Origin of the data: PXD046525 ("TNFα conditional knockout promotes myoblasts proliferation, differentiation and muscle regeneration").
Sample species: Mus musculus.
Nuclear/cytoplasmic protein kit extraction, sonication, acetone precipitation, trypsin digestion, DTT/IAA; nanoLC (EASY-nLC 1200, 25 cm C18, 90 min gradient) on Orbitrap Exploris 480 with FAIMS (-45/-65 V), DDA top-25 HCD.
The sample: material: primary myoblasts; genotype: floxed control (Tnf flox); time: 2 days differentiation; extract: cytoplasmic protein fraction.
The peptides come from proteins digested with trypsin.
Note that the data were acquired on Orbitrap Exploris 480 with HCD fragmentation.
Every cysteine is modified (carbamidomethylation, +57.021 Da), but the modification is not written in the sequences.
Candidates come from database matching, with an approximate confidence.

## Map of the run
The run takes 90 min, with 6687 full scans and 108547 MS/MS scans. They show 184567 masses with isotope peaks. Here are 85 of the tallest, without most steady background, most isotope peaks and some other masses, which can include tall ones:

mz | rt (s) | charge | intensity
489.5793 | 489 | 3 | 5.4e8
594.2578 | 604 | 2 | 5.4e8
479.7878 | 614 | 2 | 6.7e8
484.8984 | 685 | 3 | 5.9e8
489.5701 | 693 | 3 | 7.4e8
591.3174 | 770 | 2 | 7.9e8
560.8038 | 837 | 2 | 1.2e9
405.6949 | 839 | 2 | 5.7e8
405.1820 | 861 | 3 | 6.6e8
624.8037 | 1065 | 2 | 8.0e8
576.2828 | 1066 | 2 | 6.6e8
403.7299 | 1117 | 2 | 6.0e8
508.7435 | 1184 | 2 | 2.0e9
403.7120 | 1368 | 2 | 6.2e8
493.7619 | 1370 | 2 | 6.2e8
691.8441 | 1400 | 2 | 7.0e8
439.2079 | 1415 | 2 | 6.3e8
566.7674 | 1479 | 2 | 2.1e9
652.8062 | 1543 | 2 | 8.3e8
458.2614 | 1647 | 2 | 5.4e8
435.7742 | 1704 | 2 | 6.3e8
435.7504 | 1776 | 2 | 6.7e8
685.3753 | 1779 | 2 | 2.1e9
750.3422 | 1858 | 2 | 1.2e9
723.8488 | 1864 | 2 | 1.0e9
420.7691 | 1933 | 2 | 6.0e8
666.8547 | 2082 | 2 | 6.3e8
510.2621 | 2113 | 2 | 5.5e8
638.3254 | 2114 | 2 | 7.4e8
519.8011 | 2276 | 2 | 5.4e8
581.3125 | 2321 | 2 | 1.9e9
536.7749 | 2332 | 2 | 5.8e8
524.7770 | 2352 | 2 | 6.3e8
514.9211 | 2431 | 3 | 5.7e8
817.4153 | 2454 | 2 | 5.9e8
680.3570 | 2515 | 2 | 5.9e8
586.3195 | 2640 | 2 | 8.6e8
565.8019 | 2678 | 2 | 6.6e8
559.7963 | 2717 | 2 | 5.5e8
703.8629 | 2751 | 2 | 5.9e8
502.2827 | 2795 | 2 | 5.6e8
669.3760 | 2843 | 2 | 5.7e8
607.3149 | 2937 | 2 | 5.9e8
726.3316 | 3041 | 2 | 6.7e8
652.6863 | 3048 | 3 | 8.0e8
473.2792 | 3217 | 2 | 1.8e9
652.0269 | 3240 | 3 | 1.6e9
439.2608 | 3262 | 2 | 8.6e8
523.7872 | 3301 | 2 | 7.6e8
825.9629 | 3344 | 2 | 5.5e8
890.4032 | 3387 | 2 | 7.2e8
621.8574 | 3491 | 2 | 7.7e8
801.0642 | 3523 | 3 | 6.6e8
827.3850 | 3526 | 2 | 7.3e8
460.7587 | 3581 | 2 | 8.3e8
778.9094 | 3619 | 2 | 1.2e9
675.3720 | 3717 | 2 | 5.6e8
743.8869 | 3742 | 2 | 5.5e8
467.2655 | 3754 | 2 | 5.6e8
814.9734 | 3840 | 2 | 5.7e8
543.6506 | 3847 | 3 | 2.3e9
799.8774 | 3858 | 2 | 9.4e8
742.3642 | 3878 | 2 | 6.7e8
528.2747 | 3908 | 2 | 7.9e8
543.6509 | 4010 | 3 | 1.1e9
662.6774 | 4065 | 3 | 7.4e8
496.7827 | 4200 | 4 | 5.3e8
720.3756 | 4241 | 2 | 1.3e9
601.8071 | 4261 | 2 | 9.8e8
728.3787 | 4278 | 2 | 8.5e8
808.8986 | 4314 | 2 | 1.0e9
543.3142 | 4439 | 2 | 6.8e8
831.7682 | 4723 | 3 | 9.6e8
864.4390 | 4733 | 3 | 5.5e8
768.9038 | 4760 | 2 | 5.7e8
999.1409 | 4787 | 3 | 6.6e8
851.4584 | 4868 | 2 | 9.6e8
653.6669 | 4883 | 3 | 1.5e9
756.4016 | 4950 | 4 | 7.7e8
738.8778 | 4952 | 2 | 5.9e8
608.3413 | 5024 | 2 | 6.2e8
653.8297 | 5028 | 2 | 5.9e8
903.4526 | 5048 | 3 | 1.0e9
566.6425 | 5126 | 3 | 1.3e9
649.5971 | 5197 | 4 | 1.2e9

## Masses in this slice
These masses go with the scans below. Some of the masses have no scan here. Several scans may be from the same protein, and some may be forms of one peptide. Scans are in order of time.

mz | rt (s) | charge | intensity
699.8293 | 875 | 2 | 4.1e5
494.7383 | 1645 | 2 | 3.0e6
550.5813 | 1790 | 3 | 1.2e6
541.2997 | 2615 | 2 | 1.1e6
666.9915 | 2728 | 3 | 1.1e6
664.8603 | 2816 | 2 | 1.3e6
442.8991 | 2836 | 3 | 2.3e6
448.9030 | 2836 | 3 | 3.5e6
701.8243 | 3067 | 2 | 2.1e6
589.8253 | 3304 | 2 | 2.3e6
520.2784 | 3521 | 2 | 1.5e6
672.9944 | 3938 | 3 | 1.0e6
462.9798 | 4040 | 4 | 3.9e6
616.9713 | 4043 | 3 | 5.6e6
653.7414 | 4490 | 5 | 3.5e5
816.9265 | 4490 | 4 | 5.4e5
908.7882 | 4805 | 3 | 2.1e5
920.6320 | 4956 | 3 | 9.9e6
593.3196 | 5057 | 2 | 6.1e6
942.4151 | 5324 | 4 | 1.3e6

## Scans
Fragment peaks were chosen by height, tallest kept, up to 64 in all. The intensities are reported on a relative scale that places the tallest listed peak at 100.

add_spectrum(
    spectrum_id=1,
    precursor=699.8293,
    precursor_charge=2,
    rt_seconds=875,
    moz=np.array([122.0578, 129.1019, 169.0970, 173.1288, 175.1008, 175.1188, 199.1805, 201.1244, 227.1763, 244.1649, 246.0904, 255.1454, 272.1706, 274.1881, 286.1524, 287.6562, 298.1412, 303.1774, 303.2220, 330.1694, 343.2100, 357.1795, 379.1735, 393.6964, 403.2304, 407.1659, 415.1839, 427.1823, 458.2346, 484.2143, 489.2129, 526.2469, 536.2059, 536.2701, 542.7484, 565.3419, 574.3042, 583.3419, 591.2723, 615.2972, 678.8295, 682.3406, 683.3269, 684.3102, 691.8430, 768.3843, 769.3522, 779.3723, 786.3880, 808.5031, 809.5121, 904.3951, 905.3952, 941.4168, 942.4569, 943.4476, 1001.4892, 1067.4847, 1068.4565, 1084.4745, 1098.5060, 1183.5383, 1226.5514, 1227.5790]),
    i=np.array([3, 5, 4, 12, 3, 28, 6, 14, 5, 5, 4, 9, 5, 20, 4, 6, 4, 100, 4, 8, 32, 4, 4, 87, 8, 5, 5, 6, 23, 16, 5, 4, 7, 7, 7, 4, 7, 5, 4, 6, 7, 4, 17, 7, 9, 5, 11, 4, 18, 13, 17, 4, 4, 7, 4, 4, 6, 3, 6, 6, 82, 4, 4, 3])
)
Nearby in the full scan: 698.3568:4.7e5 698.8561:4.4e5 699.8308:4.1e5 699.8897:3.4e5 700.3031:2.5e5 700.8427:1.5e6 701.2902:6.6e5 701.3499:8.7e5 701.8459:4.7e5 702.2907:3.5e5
Proposed peptide: unidentified

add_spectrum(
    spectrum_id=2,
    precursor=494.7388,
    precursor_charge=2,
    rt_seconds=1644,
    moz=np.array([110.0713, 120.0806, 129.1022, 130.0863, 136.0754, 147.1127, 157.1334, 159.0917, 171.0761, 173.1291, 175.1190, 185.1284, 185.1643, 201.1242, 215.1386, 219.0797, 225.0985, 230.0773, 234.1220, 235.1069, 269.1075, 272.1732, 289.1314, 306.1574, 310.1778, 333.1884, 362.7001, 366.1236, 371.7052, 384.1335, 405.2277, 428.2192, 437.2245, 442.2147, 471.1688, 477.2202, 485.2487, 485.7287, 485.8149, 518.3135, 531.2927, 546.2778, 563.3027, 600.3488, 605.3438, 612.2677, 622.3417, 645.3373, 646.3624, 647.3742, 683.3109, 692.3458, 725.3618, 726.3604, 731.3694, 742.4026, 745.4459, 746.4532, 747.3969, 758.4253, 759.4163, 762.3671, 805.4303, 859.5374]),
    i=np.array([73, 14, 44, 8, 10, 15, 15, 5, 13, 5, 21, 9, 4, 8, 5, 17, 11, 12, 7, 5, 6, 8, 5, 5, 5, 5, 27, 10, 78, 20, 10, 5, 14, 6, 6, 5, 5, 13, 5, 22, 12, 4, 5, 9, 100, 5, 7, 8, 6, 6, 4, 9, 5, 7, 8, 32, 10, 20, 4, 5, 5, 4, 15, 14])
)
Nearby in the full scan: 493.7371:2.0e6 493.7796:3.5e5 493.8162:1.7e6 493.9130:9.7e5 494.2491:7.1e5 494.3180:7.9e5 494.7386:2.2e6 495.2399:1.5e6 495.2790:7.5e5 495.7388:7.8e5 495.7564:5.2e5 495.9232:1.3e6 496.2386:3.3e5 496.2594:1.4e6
Proposed peptide: DMHSLVMR (confident)
Protein: SPRY domain-containing protein 7 (Spryd7, Q3TFQ1)
Ions assigned: immonium H = 110.0713 | int(SL-CO) = 173.1291 | y1 = 175.1190 | int(SL) = 201.1242 | a2 = 219.0797 | int(HS) = 225.0985 | int(MH) = 269.1075 | y2-NH3 = 289.1314 | y2 = 306.1574 | y6-H2O++ = 362.7001 | b3-H2O = 366.1236 | y6++ = 371.7052 | b3 = 384.1335 | y3 = 405.2277 | y7-H2O++ = 428.2192 | y7++ = 437.2245 | b4 = 471.1688 | precursor-H2O++ = 485.7287 | y4 = 518.3135 | y5 = 605.3438 | y6 = 742.4026

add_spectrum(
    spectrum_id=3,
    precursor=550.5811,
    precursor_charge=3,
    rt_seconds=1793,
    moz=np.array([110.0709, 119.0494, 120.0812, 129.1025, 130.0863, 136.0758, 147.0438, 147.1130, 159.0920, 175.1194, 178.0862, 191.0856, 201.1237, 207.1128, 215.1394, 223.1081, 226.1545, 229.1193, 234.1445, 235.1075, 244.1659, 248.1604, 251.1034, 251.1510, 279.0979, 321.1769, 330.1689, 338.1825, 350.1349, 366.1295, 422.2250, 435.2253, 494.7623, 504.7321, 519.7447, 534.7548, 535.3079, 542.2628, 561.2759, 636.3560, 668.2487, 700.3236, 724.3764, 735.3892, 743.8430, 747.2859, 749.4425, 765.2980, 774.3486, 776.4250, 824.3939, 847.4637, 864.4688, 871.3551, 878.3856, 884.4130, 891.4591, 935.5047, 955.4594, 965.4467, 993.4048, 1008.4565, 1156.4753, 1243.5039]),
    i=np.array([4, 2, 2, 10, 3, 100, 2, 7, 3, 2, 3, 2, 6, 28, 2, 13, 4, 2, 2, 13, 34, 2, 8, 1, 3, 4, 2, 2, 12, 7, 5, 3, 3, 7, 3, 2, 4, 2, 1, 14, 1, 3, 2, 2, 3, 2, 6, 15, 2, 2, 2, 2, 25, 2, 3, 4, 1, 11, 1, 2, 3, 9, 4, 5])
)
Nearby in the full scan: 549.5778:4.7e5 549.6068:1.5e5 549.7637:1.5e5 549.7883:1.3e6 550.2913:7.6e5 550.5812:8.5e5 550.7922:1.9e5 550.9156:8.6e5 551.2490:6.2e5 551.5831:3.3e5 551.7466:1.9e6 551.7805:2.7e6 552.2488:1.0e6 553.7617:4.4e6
Proposed peptide: YSYDIPHTCGPDPK (confident)
Protein: Alpha-mannosidase 2 (Man2a1, P27046)
Ions assigned: immonium H = 110.0709 | y1-H2O = 129.1025 | y1-NH3 = 130.0863 | immonium Y = 136.0758 | y1 = 147.1130 | int(DI-CO) = 201.1237 | a2 = 223.1081 | y2-H2O = 226.1545 | int(DI) = 229.1193 | y2 = 244.1659 | b2 = 251.1034 | int(YD) = 279.0979 | int(SYD) = 366.1295 | y9++ = 504.7321 | y10++ = 561.2759 | y12++ = 700.3236 | y13++ = 743.8430 | y7 = 774.3486 | y9 = 1008.4565

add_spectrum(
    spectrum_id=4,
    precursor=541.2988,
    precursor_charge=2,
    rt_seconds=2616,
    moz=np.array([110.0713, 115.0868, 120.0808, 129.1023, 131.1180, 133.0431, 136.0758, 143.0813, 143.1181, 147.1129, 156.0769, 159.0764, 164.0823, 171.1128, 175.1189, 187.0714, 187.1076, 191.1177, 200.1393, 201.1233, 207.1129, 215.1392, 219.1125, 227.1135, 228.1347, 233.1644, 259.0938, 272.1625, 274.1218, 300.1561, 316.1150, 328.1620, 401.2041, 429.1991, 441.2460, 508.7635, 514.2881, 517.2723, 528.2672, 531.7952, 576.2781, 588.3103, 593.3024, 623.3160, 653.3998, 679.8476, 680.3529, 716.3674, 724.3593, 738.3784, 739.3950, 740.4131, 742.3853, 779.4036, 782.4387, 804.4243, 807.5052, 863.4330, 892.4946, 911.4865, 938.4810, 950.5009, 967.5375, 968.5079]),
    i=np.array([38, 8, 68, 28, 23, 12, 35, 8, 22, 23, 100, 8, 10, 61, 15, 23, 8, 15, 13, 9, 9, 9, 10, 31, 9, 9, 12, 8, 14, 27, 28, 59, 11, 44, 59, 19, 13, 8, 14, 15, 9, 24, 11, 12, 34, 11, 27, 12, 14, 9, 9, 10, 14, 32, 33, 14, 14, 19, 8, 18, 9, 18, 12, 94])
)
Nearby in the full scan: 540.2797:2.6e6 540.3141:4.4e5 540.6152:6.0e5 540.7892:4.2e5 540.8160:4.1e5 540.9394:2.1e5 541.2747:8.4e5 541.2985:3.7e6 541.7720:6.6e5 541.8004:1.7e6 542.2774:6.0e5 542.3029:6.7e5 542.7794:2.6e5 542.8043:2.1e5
Proposed peptide: IGEEIVITAH (confident)
Protein: Acyl-coenzyme A thioesterase 13 (Acot13, Q9CQR4)
Ions assigned: immonium H = 110.0713 | a2 = 143.1181 | y1 = 156.0769 | int(GE-CO) = 159.0764 | b2 = 171.1128 | int(GE) = 187.0714 | int(IT) = 215.1392 | y2 = 227.1135 | int(EE) = 259.0938 | a3 = 272.1625 | b3 = 300.1561 | int(GEE) = 316.1150 | y3 = 328.1620 | a4 = 401.2041 | b4 = 429.1991 | y4 = 441.2460 | y6 = 653.3998 | y7 = 782.4387 | y8 = 911.4865 | y9-H2O = 950.5009 | y9 = 968.5079

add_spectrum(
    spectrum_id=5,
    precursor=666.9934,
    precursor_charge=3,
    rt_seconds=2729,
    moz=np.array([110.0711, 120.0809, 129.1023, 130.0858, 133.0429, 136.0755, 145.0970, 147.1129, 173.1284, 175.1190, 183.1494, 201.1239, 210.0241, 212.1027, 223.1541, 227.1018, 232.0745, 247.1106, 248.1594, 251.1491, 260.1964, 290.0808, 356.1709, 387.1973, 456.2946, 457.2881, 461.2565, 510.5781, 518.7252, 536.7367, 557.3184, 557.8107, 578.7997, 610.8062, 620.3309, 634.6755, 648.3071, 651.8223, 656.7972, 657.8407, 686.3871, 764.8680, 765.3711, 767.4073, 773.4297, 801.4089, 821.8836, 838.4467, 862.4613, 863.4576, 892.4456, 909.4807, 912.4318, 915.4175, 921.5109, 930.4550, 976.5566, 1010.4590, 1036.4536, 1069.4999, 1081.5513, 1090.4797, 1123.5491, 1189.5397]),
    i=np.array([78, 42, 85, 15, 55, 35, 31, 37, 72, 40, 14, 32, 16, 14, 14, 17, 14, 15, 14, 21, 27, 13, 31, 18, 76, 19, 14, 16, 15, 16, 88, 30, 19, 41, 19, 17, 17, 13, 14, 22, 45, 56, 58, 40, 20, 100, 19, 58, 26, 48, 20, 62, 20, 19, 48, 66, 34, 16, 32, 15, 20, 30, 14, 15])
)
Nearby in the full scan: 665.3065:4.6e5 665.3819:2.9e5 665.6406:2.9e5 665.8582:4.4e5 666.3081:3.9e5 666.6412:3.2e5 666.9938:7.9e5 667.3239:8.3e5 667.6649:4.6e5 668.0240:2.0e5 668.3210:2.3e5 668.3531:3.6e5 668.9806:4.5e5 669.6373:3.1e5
Proposed peptide: KLQSYFAACEDETPAIR (confident)
Protein: Pleckstrin homology domain-containing family M member 2 (Plekhm2, Q80TQ5)
Ions assigned: immonium F = 120.0809 | immonium C(cam) = 133.0429 | immonium Y = 136.0755 | y1 = 175.1190 | y4 = 456.2946 | y9-H2O++ = 536.7367 | b5 = 620.3309 | y6 = 686.3871 | b6 = 767.4073 | y7 = 801.4089 | b7 = 838.4467 | b8-NH3 = 892.4456 | b8 = 909.4807 | y8-H2O = 912.4318 | y8 = 930.4550 | b9 = 1069.4999 | y9 = 1090.4797

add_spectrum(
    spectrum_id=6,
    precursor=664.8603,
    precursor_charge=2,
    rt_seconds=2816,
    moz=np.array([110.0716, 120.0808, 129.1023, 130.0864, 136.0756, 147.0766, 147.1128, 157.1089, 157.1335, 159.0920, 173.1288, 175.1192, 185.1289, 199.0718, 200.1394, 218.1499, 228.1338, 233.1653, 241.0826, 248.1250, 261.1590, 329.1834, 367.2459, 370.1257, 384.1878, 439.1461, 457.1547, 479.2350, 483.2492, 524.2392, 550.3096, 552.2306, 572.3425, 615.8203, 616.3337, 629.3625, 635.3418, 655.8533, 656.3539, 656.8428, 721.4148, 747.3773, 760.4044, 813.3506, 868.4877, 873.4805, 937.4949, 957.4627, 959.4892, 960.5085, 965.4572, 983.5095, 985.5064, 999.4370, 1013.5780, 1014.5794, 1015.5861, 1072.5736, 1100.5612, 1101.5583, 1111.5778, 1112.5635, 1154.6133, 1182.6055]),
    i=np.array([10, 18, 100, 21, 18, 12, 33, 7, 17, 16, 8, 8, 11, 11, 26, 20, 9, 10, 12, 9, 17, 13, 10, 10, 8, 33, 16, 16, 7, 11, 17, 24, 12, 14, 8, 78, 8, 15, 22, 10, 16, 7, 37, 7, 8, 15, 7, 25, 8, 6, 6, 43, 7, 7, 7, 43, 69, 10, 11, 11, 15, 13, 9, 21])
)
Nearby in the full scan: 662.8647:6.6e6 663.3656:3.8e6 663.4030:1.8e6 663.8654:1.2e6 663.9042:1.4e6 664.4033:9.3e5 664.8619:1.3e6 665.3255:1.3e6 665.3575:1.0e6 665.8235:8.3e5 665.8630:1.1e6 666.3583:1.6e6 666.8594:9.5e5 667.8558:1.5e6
Proposed peptide: RPLPAWFDQAK (confident)
Protein: Plasma alpha-L-fucosidase (Fuca2, Q99KR8)
Ions assigned: immonium F = 120.0808 | y1-H2O = 129.1023 | y1-NH3 = 130.0864 | y1 = 147.1128 | immonium W = 159.0920 | y2-H2O = 200.1394 | y2 = 218.1499 | y3-NH3 = 329.1834 | b3 = 367.2459 | b8-H2O++ = 483.2492 | precursor-H2O++ = 655.8533 | precursor-H2O++ M+1 = 656.3539 | b6 = 721.4148 | b7 = 868.4877 | b8 = 983.5095 | b9 = 1111.5778 | a10 = 1154.6133 | b10 = 1182.6055

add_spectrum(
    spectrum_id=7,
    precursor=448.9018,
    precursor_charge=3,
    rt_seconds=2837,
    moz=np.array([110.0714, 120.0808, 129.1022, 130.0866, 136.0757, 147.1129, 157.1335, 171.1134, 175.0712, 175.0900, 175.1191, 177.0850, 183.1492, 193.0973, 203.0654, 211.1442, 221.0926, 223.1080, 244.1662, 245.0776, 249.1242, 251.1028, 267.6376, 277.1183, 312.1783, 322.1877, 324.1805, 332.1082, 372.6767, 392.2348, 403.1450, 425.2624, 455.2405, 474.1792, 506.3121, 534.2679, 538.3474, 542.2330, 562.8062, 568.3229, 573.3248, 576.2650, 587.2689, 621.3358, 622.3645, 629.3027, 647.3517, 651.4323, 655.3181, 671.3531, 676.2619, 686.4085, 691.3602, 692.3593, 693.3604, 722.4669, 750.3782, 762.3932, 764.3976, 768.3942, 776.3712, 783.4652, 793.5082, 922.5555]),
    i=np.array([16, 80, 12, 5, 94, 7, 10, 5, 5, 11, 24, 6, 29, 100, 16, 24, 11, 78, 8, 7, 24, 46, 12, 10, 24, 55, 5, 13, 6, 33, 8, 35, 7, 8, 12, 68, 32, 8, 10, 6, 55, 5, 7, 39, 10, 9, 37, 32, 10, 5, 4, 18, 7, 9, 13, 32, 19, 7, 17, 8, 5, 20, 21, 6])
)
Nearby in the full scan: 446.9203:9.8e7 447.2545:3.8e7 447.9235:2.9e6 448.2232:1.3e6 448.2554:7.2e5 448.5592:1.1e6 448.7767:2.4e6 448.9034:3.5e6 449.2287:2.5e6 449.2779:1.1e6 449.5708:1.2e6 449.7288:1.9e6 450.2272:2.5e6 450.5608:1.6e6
Proposed peptide: GYSDEAALILHR (confident)
Protein: Alpha-mannosidase 2 (Man2a1, P27046)
Ions assigned: immonium H = 110.0714 | immonium Y = 136.0757 | y1 = 175.1191 | a2 = 193.0973 | b2 = 221.0926 | y2 = 312.1783 | int(SDE) = 332.1082 | int(SDEA) = 403.1450 | y3 = 425.2624 | y4 = 538.3474 | y10++ = 562.8062 | y5 = 651.4323 | b7-H2O = 676.2619 | y6 = 722.4669 | y7 = 793.5082 | y8 = 922.5555

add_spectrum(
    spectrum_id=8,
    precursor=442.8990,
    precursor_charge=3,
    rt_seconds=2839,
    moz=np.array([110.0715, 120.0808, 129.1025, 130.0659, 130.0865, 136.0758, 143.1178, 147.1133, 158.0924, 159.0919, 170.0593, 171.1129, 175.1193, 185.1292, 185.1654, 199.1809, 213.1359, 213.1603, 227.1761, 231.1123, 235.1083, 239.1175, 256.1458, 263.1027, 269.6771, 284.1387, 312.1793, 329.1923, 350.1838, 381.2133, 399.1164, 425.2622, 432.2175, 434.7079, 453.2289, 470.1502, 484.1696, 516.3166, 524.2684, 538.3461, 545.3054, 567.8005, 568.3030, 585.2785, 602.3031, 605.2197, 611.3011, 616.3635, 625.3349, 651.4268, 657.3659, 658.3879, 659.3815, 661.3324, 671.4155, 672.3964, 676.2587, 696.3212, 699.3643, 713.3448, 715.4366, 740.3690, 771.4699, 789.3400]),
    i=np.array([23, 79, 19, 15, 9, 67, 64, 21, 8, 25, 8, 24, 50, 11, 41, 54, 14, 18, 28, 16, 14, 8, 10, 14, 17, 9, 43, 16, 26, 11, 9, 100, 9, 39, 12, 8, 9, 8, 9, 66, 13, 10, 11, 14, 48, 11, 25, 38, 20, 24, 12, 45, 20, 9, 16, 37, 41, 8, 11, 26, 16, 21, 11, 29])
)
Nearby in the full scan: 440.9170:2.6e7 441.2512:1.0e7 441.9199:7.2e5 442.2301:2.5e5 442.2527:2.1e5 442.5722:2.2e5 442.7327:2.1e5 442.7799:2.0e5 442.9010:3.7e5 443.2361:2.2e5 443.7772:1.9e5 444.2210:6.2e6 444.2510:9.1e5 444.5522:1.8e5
Proposed peptide: GYSD(-h2o)EAALILHR (unlikely); or GYS(-h2o)DEAALILHR (unlikely); or GYSDE(-h2o)AALILHR (unlikely)
These differ only in where the modification sits.
Protein: Alpha-mannosidase 2 (Man2a1, P27046)
Ions assigned (top candidate): immonium H = 110.0715 | immonium Y = 136.0758 | y1-NH3 = 158.0924 | y1 = 175.1193 | y3++ = 213.1359 | y4++ = 269.6771 | y2 = 312.1793 | y3 = 425.2622 | y4 = 538.3461 | b6 = 605.2197 | y5 = 651.4268 | b7 = 676.2587 | b8 = 789.3400

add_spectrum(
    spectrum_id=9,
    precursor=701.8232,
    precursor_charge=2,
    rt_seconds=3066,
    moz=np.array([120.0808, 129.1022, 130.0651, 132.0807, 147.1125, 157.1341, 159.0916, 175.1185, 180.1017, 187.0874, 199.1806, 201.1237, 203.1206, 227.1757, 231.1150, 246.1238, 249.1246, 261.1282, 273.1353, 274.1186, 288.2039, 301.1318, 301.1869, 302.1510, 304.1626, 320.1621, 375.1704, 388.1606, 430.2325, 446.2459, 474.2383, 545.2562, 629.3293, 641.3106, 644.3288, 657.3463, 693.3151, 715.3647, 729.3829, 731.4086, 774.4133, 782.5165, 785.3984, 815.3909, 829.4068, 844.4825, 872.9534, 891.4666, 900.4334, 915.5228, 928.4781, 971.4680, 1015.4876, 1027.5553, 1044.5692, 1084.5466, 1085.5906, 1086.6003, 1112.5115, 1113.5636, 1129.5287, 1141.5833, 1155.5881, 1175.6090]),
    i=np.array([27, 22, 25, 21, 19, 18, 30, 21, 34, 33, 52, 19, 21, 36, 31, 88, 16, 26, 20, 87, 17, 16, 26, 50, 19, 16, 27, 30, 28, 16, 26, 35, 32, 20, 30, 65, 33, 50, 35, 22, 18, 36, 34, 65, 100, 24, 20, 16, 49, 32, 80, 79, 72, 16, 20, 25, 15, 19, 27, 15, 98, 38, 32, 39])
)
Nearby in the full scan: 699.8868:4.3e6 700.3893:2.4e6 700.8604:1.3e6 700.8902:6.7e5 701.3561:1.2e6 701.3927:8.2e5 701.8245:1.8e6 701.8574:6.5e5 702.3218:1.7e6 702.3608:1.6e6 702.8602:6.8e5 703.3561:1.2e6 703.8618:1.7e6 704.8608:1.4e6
Proposed peptide: SWNWNAVDEGPK (confident)
Protein: Plasma alpha-L-fucosidase (Fuca2, Q99KR8)
Ions assigned: y1-H2O = 129.1022 | y1 = 147.1125 | immonium W = 159.0916 | a2 = 246.1238 | b2 = 274.1186 | y3 = 301.1869 | b3 = 388.1606 | y4 = 430.2325 | y5 = 545.2562 | y6 = 644.3288 | precursor-NH3++ = 693.3151 | y7 = 715.3647 | y8 = 829.4068 | y9 = 1015.4876 | y10-NH3 = 1112.5115 | y10 = 1129.5287
Likely co-fragmented peptide: IIMEAIQQASVAK (2+), giving b2 = 227.1757 | y7 = 731.4086 | y9 = 915.5228 | y10 = 1044.5692 | y11 = 1175.6090

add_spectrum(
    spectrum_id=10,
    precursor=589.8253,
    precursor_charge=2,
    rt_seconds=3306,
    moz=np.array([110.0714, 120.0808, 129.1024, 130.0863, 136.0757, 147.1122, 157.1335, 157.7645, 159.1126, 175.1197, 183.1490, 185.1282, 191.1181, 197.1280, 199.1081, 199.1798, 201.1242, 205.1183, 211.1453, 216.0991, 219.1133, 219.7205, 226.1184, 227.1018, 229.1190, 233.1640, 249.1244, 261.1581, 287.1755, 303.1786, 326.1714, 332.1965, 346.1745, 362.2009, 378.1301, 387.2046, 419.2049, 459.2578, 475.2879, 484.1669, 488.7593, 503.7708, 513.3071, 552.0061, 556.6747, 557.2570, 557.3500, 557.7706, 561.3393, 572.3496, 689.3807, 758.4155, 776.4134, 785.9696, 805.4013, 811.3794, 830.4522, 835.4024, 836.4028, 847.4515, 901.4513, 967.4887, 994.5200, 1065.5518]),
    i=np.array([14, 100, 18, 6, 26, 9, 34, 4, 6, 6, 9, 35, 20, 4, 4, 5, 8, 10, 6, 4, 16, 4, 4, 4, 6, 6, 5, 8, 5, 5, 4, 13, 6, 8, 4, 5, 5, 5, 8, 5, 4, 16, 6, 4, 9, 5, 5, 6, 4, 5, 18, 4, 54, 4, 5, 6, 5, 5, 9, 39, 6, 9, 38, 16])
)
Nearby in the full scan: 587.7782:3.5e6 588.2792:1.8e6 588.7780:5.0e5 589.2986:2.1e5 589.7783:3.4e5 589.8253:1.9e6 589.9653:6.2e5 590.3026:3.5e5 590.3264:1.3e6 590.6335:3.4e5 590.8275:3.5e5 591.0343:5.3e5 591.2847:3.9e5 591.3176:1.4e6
Proposed peptide: LAFASVDLTNK (confident)
Protein: Acyl-coenzyme A thioesterase 13 (Acot13, Q9CQR4)
Ions assigned: immonium F = 120.0808 | y1-H2O = 129.1024 | y1-NH3 = 130.0863 | y1 = 147.1122 | a2 = 157.1335 | b2 = 185.1282 | int(AF-CO) = 191.1181 | int(DL-CO) = 201.1242 | int(TN) = 216.0991 | int(AF) = 219.1133 | int(DL) = 229.1190 | y2 = 261.1581 | b3 = 332.1965 | y3 = 362.2009 | y4 = 475.2879 | y9-H2O++ = 488.7593 | y6 = 689.3807 | y7 = 776.4134 | y8 = 847.4515 | y9 = 994.5200 | y10 = 1065.5518

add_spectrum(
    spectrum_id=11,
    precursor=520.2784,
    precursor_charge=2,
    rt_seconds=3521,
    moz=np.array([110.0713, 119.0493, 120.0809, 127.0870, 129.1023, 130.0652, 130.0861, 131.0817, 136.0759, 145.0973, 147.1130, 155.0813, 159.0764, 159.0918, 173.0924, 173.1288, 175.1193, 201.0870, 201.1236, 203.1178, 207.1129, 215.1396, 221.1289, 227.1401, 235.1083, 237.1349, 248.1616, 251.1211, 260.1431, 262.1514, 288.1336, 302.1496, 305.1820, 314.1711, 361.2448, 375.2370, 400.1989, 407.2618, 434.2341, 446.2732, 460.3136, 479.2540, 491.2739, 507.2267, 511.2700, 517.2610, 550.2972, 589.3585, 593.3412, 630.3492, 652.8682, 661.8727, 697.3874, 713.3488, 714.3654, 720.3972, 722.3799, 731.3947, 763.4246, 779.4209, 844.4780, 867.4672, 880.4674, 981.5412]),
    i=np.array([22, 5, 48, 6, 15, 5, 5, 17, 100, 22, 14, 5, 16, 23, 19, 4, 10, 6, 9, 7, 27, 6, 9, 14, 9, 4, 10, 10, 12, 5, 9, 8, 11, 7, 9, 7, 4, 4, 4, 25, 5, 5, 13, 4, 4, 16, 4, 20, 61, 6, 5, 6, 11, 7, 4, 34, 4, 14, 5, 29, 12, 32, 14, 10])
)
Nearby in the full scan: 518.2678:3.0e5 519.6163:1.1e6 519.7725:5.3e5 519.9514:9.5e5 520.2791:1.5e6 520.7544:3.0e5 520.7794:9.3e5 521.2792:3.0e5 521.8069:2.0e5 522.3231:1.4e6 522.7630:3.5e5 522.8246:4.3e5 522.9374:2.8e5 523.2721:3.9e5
Proposed peptide: ATFMEVLTK (confident)
Protein: Neurofibromin (Nf1, Q04690)
Ions assigned: immonium F = 120.0809 | y1-H2O = 129.1023 | y1-NH3 = 130.0861 | a2 = 145.0973 | y1 = 147.1130 | b2-H2O = 155.0813 | b2 = 173.0924 | y2 = 248.1616 | b3-H2O = 302.1496 | y3 = 361.2448 | y7++ = 434.2341 | y4 = 460.3136 | int(FMEV) = 507.2267 | precursor-H2O++ = 511.2700 | y5 = 589.3585 | y6 = 720.3972 | y7 = 867.4672

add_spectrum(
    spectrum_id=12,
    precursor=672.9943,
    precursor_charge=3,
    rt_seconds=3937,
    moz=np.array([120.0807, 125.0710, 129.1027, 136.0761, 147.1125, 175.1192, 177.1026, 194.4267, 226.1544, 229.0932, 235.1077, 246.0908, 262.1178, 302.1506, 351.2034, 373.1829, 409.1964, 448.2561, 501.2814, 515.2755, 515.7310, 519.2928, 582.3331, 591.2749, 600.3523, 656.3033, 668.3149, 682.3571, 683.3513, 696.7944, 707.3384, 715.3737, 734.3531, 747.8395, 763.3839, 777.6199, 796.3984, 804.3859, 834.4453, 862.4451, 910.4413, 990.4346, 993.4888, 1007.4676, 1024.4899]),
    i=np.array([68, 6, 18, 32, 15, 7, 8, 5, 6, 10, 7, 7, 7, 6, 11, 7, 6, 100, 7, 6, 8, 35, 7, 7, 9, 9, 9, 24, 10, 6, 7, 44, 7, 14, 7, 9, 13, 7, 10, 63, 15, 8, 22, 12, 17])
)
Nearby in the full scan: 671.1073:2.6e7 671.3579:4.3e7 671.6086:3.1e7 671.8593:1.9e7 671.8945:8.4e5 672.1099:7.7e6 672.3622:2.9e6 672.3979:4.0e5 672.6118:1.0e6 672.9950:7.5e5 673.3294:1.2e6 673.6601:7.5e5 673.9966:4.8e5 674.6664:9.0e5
Proposed peptide: KPQFVDFMNNNYAPGFK (confident)
Protein: Plasma alpha-L-fucosidase (Fuca2, Q99KR8)
Ions assigned: immonium F = 120.0807 | y1-H2O = 129.1027 | immonium Y = 136.0761 | y1 = 147.1125 | b2 = 226.1544 | int(NN) = 229.0932 | int(YA) = 235.1077 | int(MN) = 246.0908 | int(PGF) = 302.1506 | y3 = 351.2034 | y4 = 448.2561 | b4 = 501.2814 | y5 = 519.2928 | b5-H2O = 582.3331 | b5 = 600.3523 | b11++ = 668.3149 | y6 = 682.3571 | b6 = 715.3737 | int(PQFVDF) = 734.3531 | y7 = 796.3984 | a7 = 834.4453 | b7 = 862.4451 | y8 = 910.4413 | b8 = 993.4888 | y9-NH3 = 1007.4676 | y9 = 1024.4899

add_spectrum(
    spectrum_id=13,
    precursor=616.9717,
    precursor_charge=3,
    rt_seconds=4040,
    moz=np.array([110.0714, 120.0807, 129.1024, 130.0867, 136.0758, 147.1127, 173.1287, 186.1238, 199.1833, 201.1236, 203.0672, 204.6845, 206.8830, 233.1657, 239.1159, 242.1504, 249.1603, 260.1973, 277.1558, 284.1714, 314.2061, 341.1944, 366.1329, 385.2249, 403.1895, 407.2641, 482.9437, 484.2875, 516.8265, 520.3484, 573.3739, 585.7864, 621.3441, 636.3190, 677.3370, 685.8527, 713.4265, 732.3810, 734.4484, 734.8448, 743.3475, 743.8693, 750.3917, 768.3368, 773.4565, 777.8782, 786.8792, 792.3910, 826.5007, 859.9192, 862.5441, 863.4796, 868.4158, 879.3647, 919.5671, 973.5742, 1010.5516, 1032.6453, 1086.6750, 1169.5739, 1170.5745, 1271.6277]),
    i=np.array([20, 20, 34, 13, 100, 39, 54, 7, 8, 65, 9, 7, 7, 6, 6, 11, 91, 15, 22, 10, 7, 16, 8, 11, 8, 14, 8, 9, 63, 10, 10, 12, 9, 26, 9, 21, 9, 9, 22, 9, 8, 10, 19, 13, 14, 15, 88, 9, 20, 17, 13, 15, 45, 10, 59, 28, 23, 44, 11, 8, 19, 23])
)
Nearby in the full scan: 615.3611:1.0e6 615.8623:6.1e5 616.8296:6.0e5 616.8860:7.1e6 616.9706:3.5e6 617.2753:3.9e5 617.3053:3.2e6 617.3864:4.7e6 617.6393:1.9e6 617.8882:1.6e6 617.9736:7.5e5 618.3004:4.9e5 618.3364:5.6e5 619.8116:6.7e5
Proposed peptide: IYSDVTCFLEHVTHK (confident)
Protein: Alpha-mannosidase 2 (Man2a1, P27046)
Ions assigned: immonium H = 110.0714 | immonium F = 120.0807 | y1-H2O = 129.1024 | y1-NH3 = 130.0867 | immonium Y = 136.0758 | y1 = 147.1127 | int(SD) = 203.0672 | int(TH) = 239.1159 | a2 = 249.1603 | b2 = 277.1558 | y2 = 284.1714 | int(YSD) = 366.1329 | y3 = 385.2249 | y4 = 484.2875 | y9++ = 585.7864 | y5 = 621.3441 | y10++ = 636.3190 | y11-NH3++ = 677.3370 | y11++ = 685.8527 | y6-H2O = 732.3810 | y12-NH3++ = 734.8448 | y12++ = 743.3475 | y6 = 750.3917 | y13-H2O++ = 777.8782 | y13++ = 786.8792 | y7 = 863.4796 | y14++ = 868.4158 | y8 = 1010.5516 | y9 = 1170.5745 | y10 = 1271.6277
Likely co-fragmented peptide: SLLGKDVLFLK (2+), giving b2 = 201.1236 | y2 = 260.1973 | b3 = 314.2061 | y3 = 407.2641 | y4 = 520.3484 | b7 = 713.4265 | y6 = 734.4484 | b8 = 826.5007 | y7 = 862.5441 | y8 = 919.5671 | b9 = 973.5742 | y9 = 1032.6453

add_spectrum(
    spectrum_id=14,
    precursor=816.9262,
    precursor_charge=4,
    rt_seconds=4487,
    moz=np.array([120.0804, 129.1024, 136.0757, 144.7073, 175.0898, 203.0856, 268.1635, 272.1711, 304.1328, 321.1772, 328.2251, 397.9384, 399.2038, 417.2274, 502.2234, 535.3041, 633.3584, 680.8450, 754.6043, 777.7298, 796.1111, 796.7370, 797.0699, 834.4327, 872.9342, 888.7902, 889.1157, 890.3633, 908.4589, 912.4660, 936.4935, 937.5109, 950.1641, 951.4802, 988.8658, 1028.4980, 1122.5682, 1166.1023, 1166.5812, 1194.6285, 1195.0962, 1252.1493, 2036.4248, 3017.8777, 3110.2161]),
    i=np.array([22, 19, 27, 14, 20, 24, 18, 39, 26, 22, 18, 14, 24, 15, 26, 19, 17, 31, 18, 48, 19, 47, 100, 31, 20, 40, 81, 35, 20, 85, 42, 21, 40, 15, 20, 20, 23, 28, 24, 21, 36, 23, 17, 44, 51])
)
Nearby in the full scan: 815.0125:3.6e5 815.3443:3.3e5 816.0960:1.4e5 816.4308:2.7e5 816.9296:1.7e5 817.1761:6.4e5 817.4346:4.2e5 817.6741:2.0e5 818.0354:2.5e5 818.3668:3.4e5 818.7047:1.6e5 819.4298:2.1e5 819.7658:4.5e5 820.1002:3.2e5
Proposed peptide: MATLLAYLGPPEHKPVADTHWSSLNLTSSK (probable)
Protein: Neurofibromin (Nf1, Q04690)
Ions assigned: y1-H2O = 129.1024 | immonium Y = 136.0757 | a2 = 175.0898 | b2 = 203.0856 | int(LGP) = 268.1635 | b3 = 304.1328 | y3 = 321.1772 | int(TLL) = 328.2251 | b4-H2O = 399.2038 | y5 = 535.3041 | y12++ = 680.8450 | y21+++ = 777.7298 | y22+++ = 796.7370 | y22+++ M+1 = 797.0699 | y23+++ = 834.4327 | y24+++ = 888.7902 | y25+++ = 912.4660 | y9 = 936.4935 | y26+++ = 950.1641 | y10 = 1122.5682 | y21++ = 1166.1023 | b23++ = 1252.1493

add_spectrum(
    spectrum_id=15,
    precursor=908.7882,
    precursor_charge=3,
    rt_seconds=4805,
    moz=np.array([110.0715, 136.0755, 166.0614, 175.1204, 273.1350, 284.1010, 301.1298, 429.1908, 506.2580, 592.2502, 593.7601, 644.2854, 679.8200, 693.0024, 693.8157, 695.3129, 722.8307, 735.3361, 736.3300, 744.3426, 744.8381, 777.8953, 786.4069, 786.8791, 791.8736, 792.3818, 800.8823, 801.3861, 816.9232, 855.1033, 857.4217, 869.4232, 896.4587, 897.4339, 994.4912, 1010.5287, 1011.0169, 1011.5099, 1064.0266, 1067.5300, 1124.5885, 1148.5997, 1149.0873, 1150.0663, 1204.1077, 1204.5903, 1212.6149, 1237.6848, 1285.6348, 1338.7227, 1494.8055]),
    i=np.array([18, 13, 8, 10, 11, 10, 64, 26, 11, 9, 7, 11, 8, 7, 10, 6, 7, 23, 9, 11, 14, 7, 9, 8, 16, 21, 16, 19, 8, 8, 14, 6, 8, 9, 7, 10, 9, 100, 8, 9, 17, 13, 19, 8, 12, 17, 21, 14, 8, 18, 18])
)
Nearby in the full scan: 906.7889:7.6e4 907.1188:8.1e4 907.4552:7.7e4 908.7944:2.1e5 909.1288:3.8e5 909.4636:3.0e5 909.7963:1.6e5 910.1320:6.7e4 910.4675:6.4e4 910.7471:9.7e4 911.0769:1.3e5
Proposed peptide: YHQYIVECHGVTLLPQFLGMYR (confident)
Protein: Phosphatidylinositol 5-phosphate 4-kinase type-2 alpha (Pip4k2a, O70172)
Ions assigned: immonium H = 110.0715 | immonium Y = 136.0755 | y1 = 175.1204 | a2 = 273.1350 | b2 = 301.1298 | b3 = 429.1908 | y8++ = 506.2580 | b4 = 592.2502 | b10++ = 644.2854 | b11++ = 693.8157 | b12-H2O++ = 735.3361 | b12++ = 744.3426 | b12++ M+1 = 744.8381 | y6 = 786.4069 | b13-H2O++ = 791.8736 | b13-NH3++ = 792.3818 | b13++ = 800.8823 | b13++ M+1 = 801.3861 | b14++ = 857.4217 | y15++ = 896.4587 | y7-NH3 = 897.4339 | y8-NH3 = 994.4912 | y17++ = 1010.5287 | y8 = 1011.5099 | y9 = 1124.5885 | y19++ = 1148.5997 | y20-NH3++ = 1204.1077 | y20++ = 1212.6149 | y10 = 1237.6848 | y11 = 1338.7227 | y13 = 1494.8055

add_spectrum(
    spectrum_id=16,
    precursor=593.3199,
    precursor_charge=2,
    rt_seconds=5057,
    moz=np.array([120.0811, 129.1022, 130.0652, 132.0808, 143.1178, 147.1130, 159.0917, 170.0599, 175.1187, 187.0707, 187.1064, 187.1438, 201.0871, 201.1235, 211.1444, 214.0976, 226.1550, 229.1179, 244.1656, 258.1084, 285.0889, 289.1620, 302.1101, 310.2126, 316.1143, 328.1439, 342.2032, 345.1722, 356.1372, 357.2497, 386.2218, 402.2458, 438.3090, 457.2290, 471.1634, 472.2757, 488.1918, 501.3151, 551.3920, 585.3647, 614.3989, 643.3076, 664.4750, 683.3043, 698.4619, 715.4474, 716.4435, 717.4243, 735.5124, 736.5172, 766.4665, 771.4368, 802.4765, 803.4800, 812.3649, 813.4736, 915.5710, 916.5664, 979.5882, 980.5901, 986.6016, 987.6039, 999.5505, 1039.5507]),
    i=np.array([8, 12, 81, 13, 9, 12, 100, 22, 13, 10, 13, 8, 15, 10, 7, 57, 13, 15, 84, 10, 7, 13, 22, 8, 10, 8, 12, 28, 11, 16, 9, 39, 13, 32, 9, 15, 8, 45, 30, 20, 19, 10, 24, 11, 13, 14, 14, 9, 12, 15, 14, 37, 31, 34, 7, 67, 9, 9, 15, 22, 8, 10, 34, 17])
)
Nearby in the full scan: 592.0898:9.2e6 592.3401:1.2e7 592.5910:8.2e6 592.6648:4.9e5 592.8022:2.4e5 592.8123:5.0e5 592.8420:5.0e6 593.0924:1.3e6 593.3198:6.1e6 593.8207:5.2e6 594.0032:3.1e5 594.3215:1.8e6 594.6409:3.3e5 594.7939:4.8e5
Proposed peptide: WWDIIDIPK (confident)
Protein: Alpha-mannosidase 2 (Man2a1, P27046)
Ions assigned: y1-H2O = 129.1022 | y1 = 147.1130 | immonium W = 159.0917 | y2-H2O = 226.1550 | y2 = 244.1656 | int(DII) = 342.2032 | a2 = 345.1722 | y3 = 357.2497 | int(DIID) = 457.2290 | y4 = 472.2757 | b3 = 488.1918 | y5 = 585.3647 | y7 = 813.4736 | y8 = 999.5505

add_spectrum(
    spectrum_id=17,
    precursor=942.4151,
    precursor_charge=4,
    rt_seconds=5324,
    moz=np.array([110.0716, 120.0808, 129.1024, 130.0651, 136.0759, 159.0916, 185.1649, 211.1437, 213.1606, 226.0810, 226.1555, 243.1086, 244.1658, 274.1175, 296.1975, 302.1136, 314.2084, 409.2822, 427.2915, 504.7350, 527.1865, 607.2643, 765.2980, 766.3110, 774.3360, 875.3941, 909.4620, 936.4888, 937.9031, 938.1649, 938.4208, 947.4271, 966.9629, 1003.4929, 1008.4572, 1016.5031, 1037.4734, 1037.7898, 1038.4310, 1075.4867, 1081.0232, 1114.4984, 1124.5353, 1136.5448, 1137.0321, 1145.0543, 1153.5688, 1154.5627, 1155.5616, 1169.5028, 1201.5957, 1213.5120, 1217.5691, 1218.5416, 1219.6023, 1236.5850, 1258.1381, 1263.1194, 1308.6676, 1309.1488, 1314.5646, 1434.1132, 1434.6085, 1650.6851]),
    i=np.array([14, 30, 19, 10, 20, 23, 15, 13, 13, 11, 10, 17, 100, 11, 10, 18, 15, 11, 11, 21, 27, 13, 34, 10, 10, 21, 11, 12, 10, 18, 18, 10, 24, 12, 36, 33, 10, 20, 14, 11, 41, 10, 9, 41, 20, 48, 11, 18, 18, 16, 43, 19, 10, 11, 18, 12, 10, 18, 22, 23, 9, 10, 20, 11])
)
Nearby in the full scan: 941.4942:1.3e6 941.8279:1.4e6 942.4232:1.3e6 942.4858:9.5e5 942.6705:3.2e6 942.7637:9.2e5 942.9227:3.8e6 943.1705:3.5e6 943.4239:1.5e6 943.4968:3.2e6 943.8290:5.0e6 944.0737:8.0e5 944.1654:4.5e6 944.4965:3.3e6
Relative to scan 3, this peptide measures about 2116.91 Da heavier. The peaks in common include that scan's y2, y7, y9 and y9++.
Proposed peptide: QNWDLGSATDILCHMMPFYSYDIPHTCGPDPK (probable)
Protein: Alpha-mannosidase 2 (Man2a1, P27046)
Ions assigned: immonium H = 110.0716 | immonium F = 120.0808 | y1-H2O = 129.1024 | immonium Y = 136.0759 | immonium W = 159.0916 | b2-NH3 = 226.0810 | y2-H2O = 226.1555 | b2 = 243.1086 | y2 = 244.1658 | y9++ = 504.7350 | b4-NH3 = 527.1865 | y7 = 774.3360 | precursor-H2O++++ = 937.9031 | precursor-NH3++++ = 938.1649 | y16-H2O++ = 938.4208 | y16++ = 947.4271 | y9 = 1008.4572 | y27+++ = 1037.4734 | y31+++ = 1213.5120 | y11-H2O = 1218.5416 | y11 = 1236.5850 | b22-H2O++ = 1314.5646

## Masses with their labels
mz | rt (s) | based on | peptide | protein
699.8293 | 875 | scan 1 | unknown | -
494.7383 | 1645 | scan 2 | DMHSLVMR | Spryd7
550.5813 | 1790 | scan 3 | YSYDIPHTCGPDPK | Man2a1
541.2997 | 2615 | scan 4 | IGEEIVITAH | Acot13
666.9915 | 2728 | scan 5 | KLQSYFAACEDETPAIR | Plekhm2
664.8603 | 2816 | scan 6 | RPLPAWFDQAK | Fuca2
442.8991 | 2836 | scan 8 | GYSD(-h2o)EAALILHR (site uncertain) | Man2a1
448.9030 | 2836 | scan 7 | GYSDEAALILHR | Man2a1
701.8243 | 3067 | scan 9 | SWNWNAVDEGPK | Fuca2
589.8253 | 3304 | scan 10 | LAFASVDLTNK | Acot13
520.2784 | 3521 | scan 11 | ATFMEVLTK | Nf1
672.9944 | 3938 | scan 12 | KPQFVDFMNNNYAPGFK | Fuca2
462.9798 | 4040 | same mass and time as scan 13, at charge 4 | IYSDVTCFLEHVTHK | Man2a1
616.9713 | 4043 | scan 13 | IYSDVTCFLEHVTHK | Man2a1
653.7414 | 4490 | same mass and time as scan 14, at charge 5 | MATLLAYLGPPEHKPVADTHWSSLNLTSSK | Nf1
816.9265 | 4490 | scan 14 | MATLLAYLGPPEHKPVADTHWSSLNLTSSK | Nf1
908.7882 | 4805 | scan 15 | YHQYIVECHGVTLLPQFLGMYR | Pip4k2a
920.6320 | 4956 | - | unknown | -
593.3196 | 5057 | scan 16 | WWDIIDIPK | Man2a1
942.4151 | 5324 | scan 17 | QNWDLGSATDILCHMMPFYSYDIPHTCGPDPK | Man2a1

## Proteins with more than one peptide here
- Scans 3, 7, 8, 13, 16 and 17: 5 peptides of Alpha-mannosidase 2 (Man2a1, P27046). These scans cover residues 221-229, 333-364, 835-849 and 1065-1076 of its 1150 residues.
- Scans 4 and 10: 2 peptides of Acyl-coenzyme A thioesterase 13 (Acot13, Q9CQR4). These scans cover residues 96-105 and 113-123 of its 140 residues.
- Scans 6, 9 and 12: 3 peptides of Plasma alpha-L-fucosidase (Fuca2, Q99KR8). These scans cover residues 38-48, 77-93 and 141-152 of its 461 residues.
- Scans 11 and 14: 2 peptides of Neurofibromin (Nf1, Q04690). These scans cover residues 1179-1187 and 1541-1570 of its 2841 residues.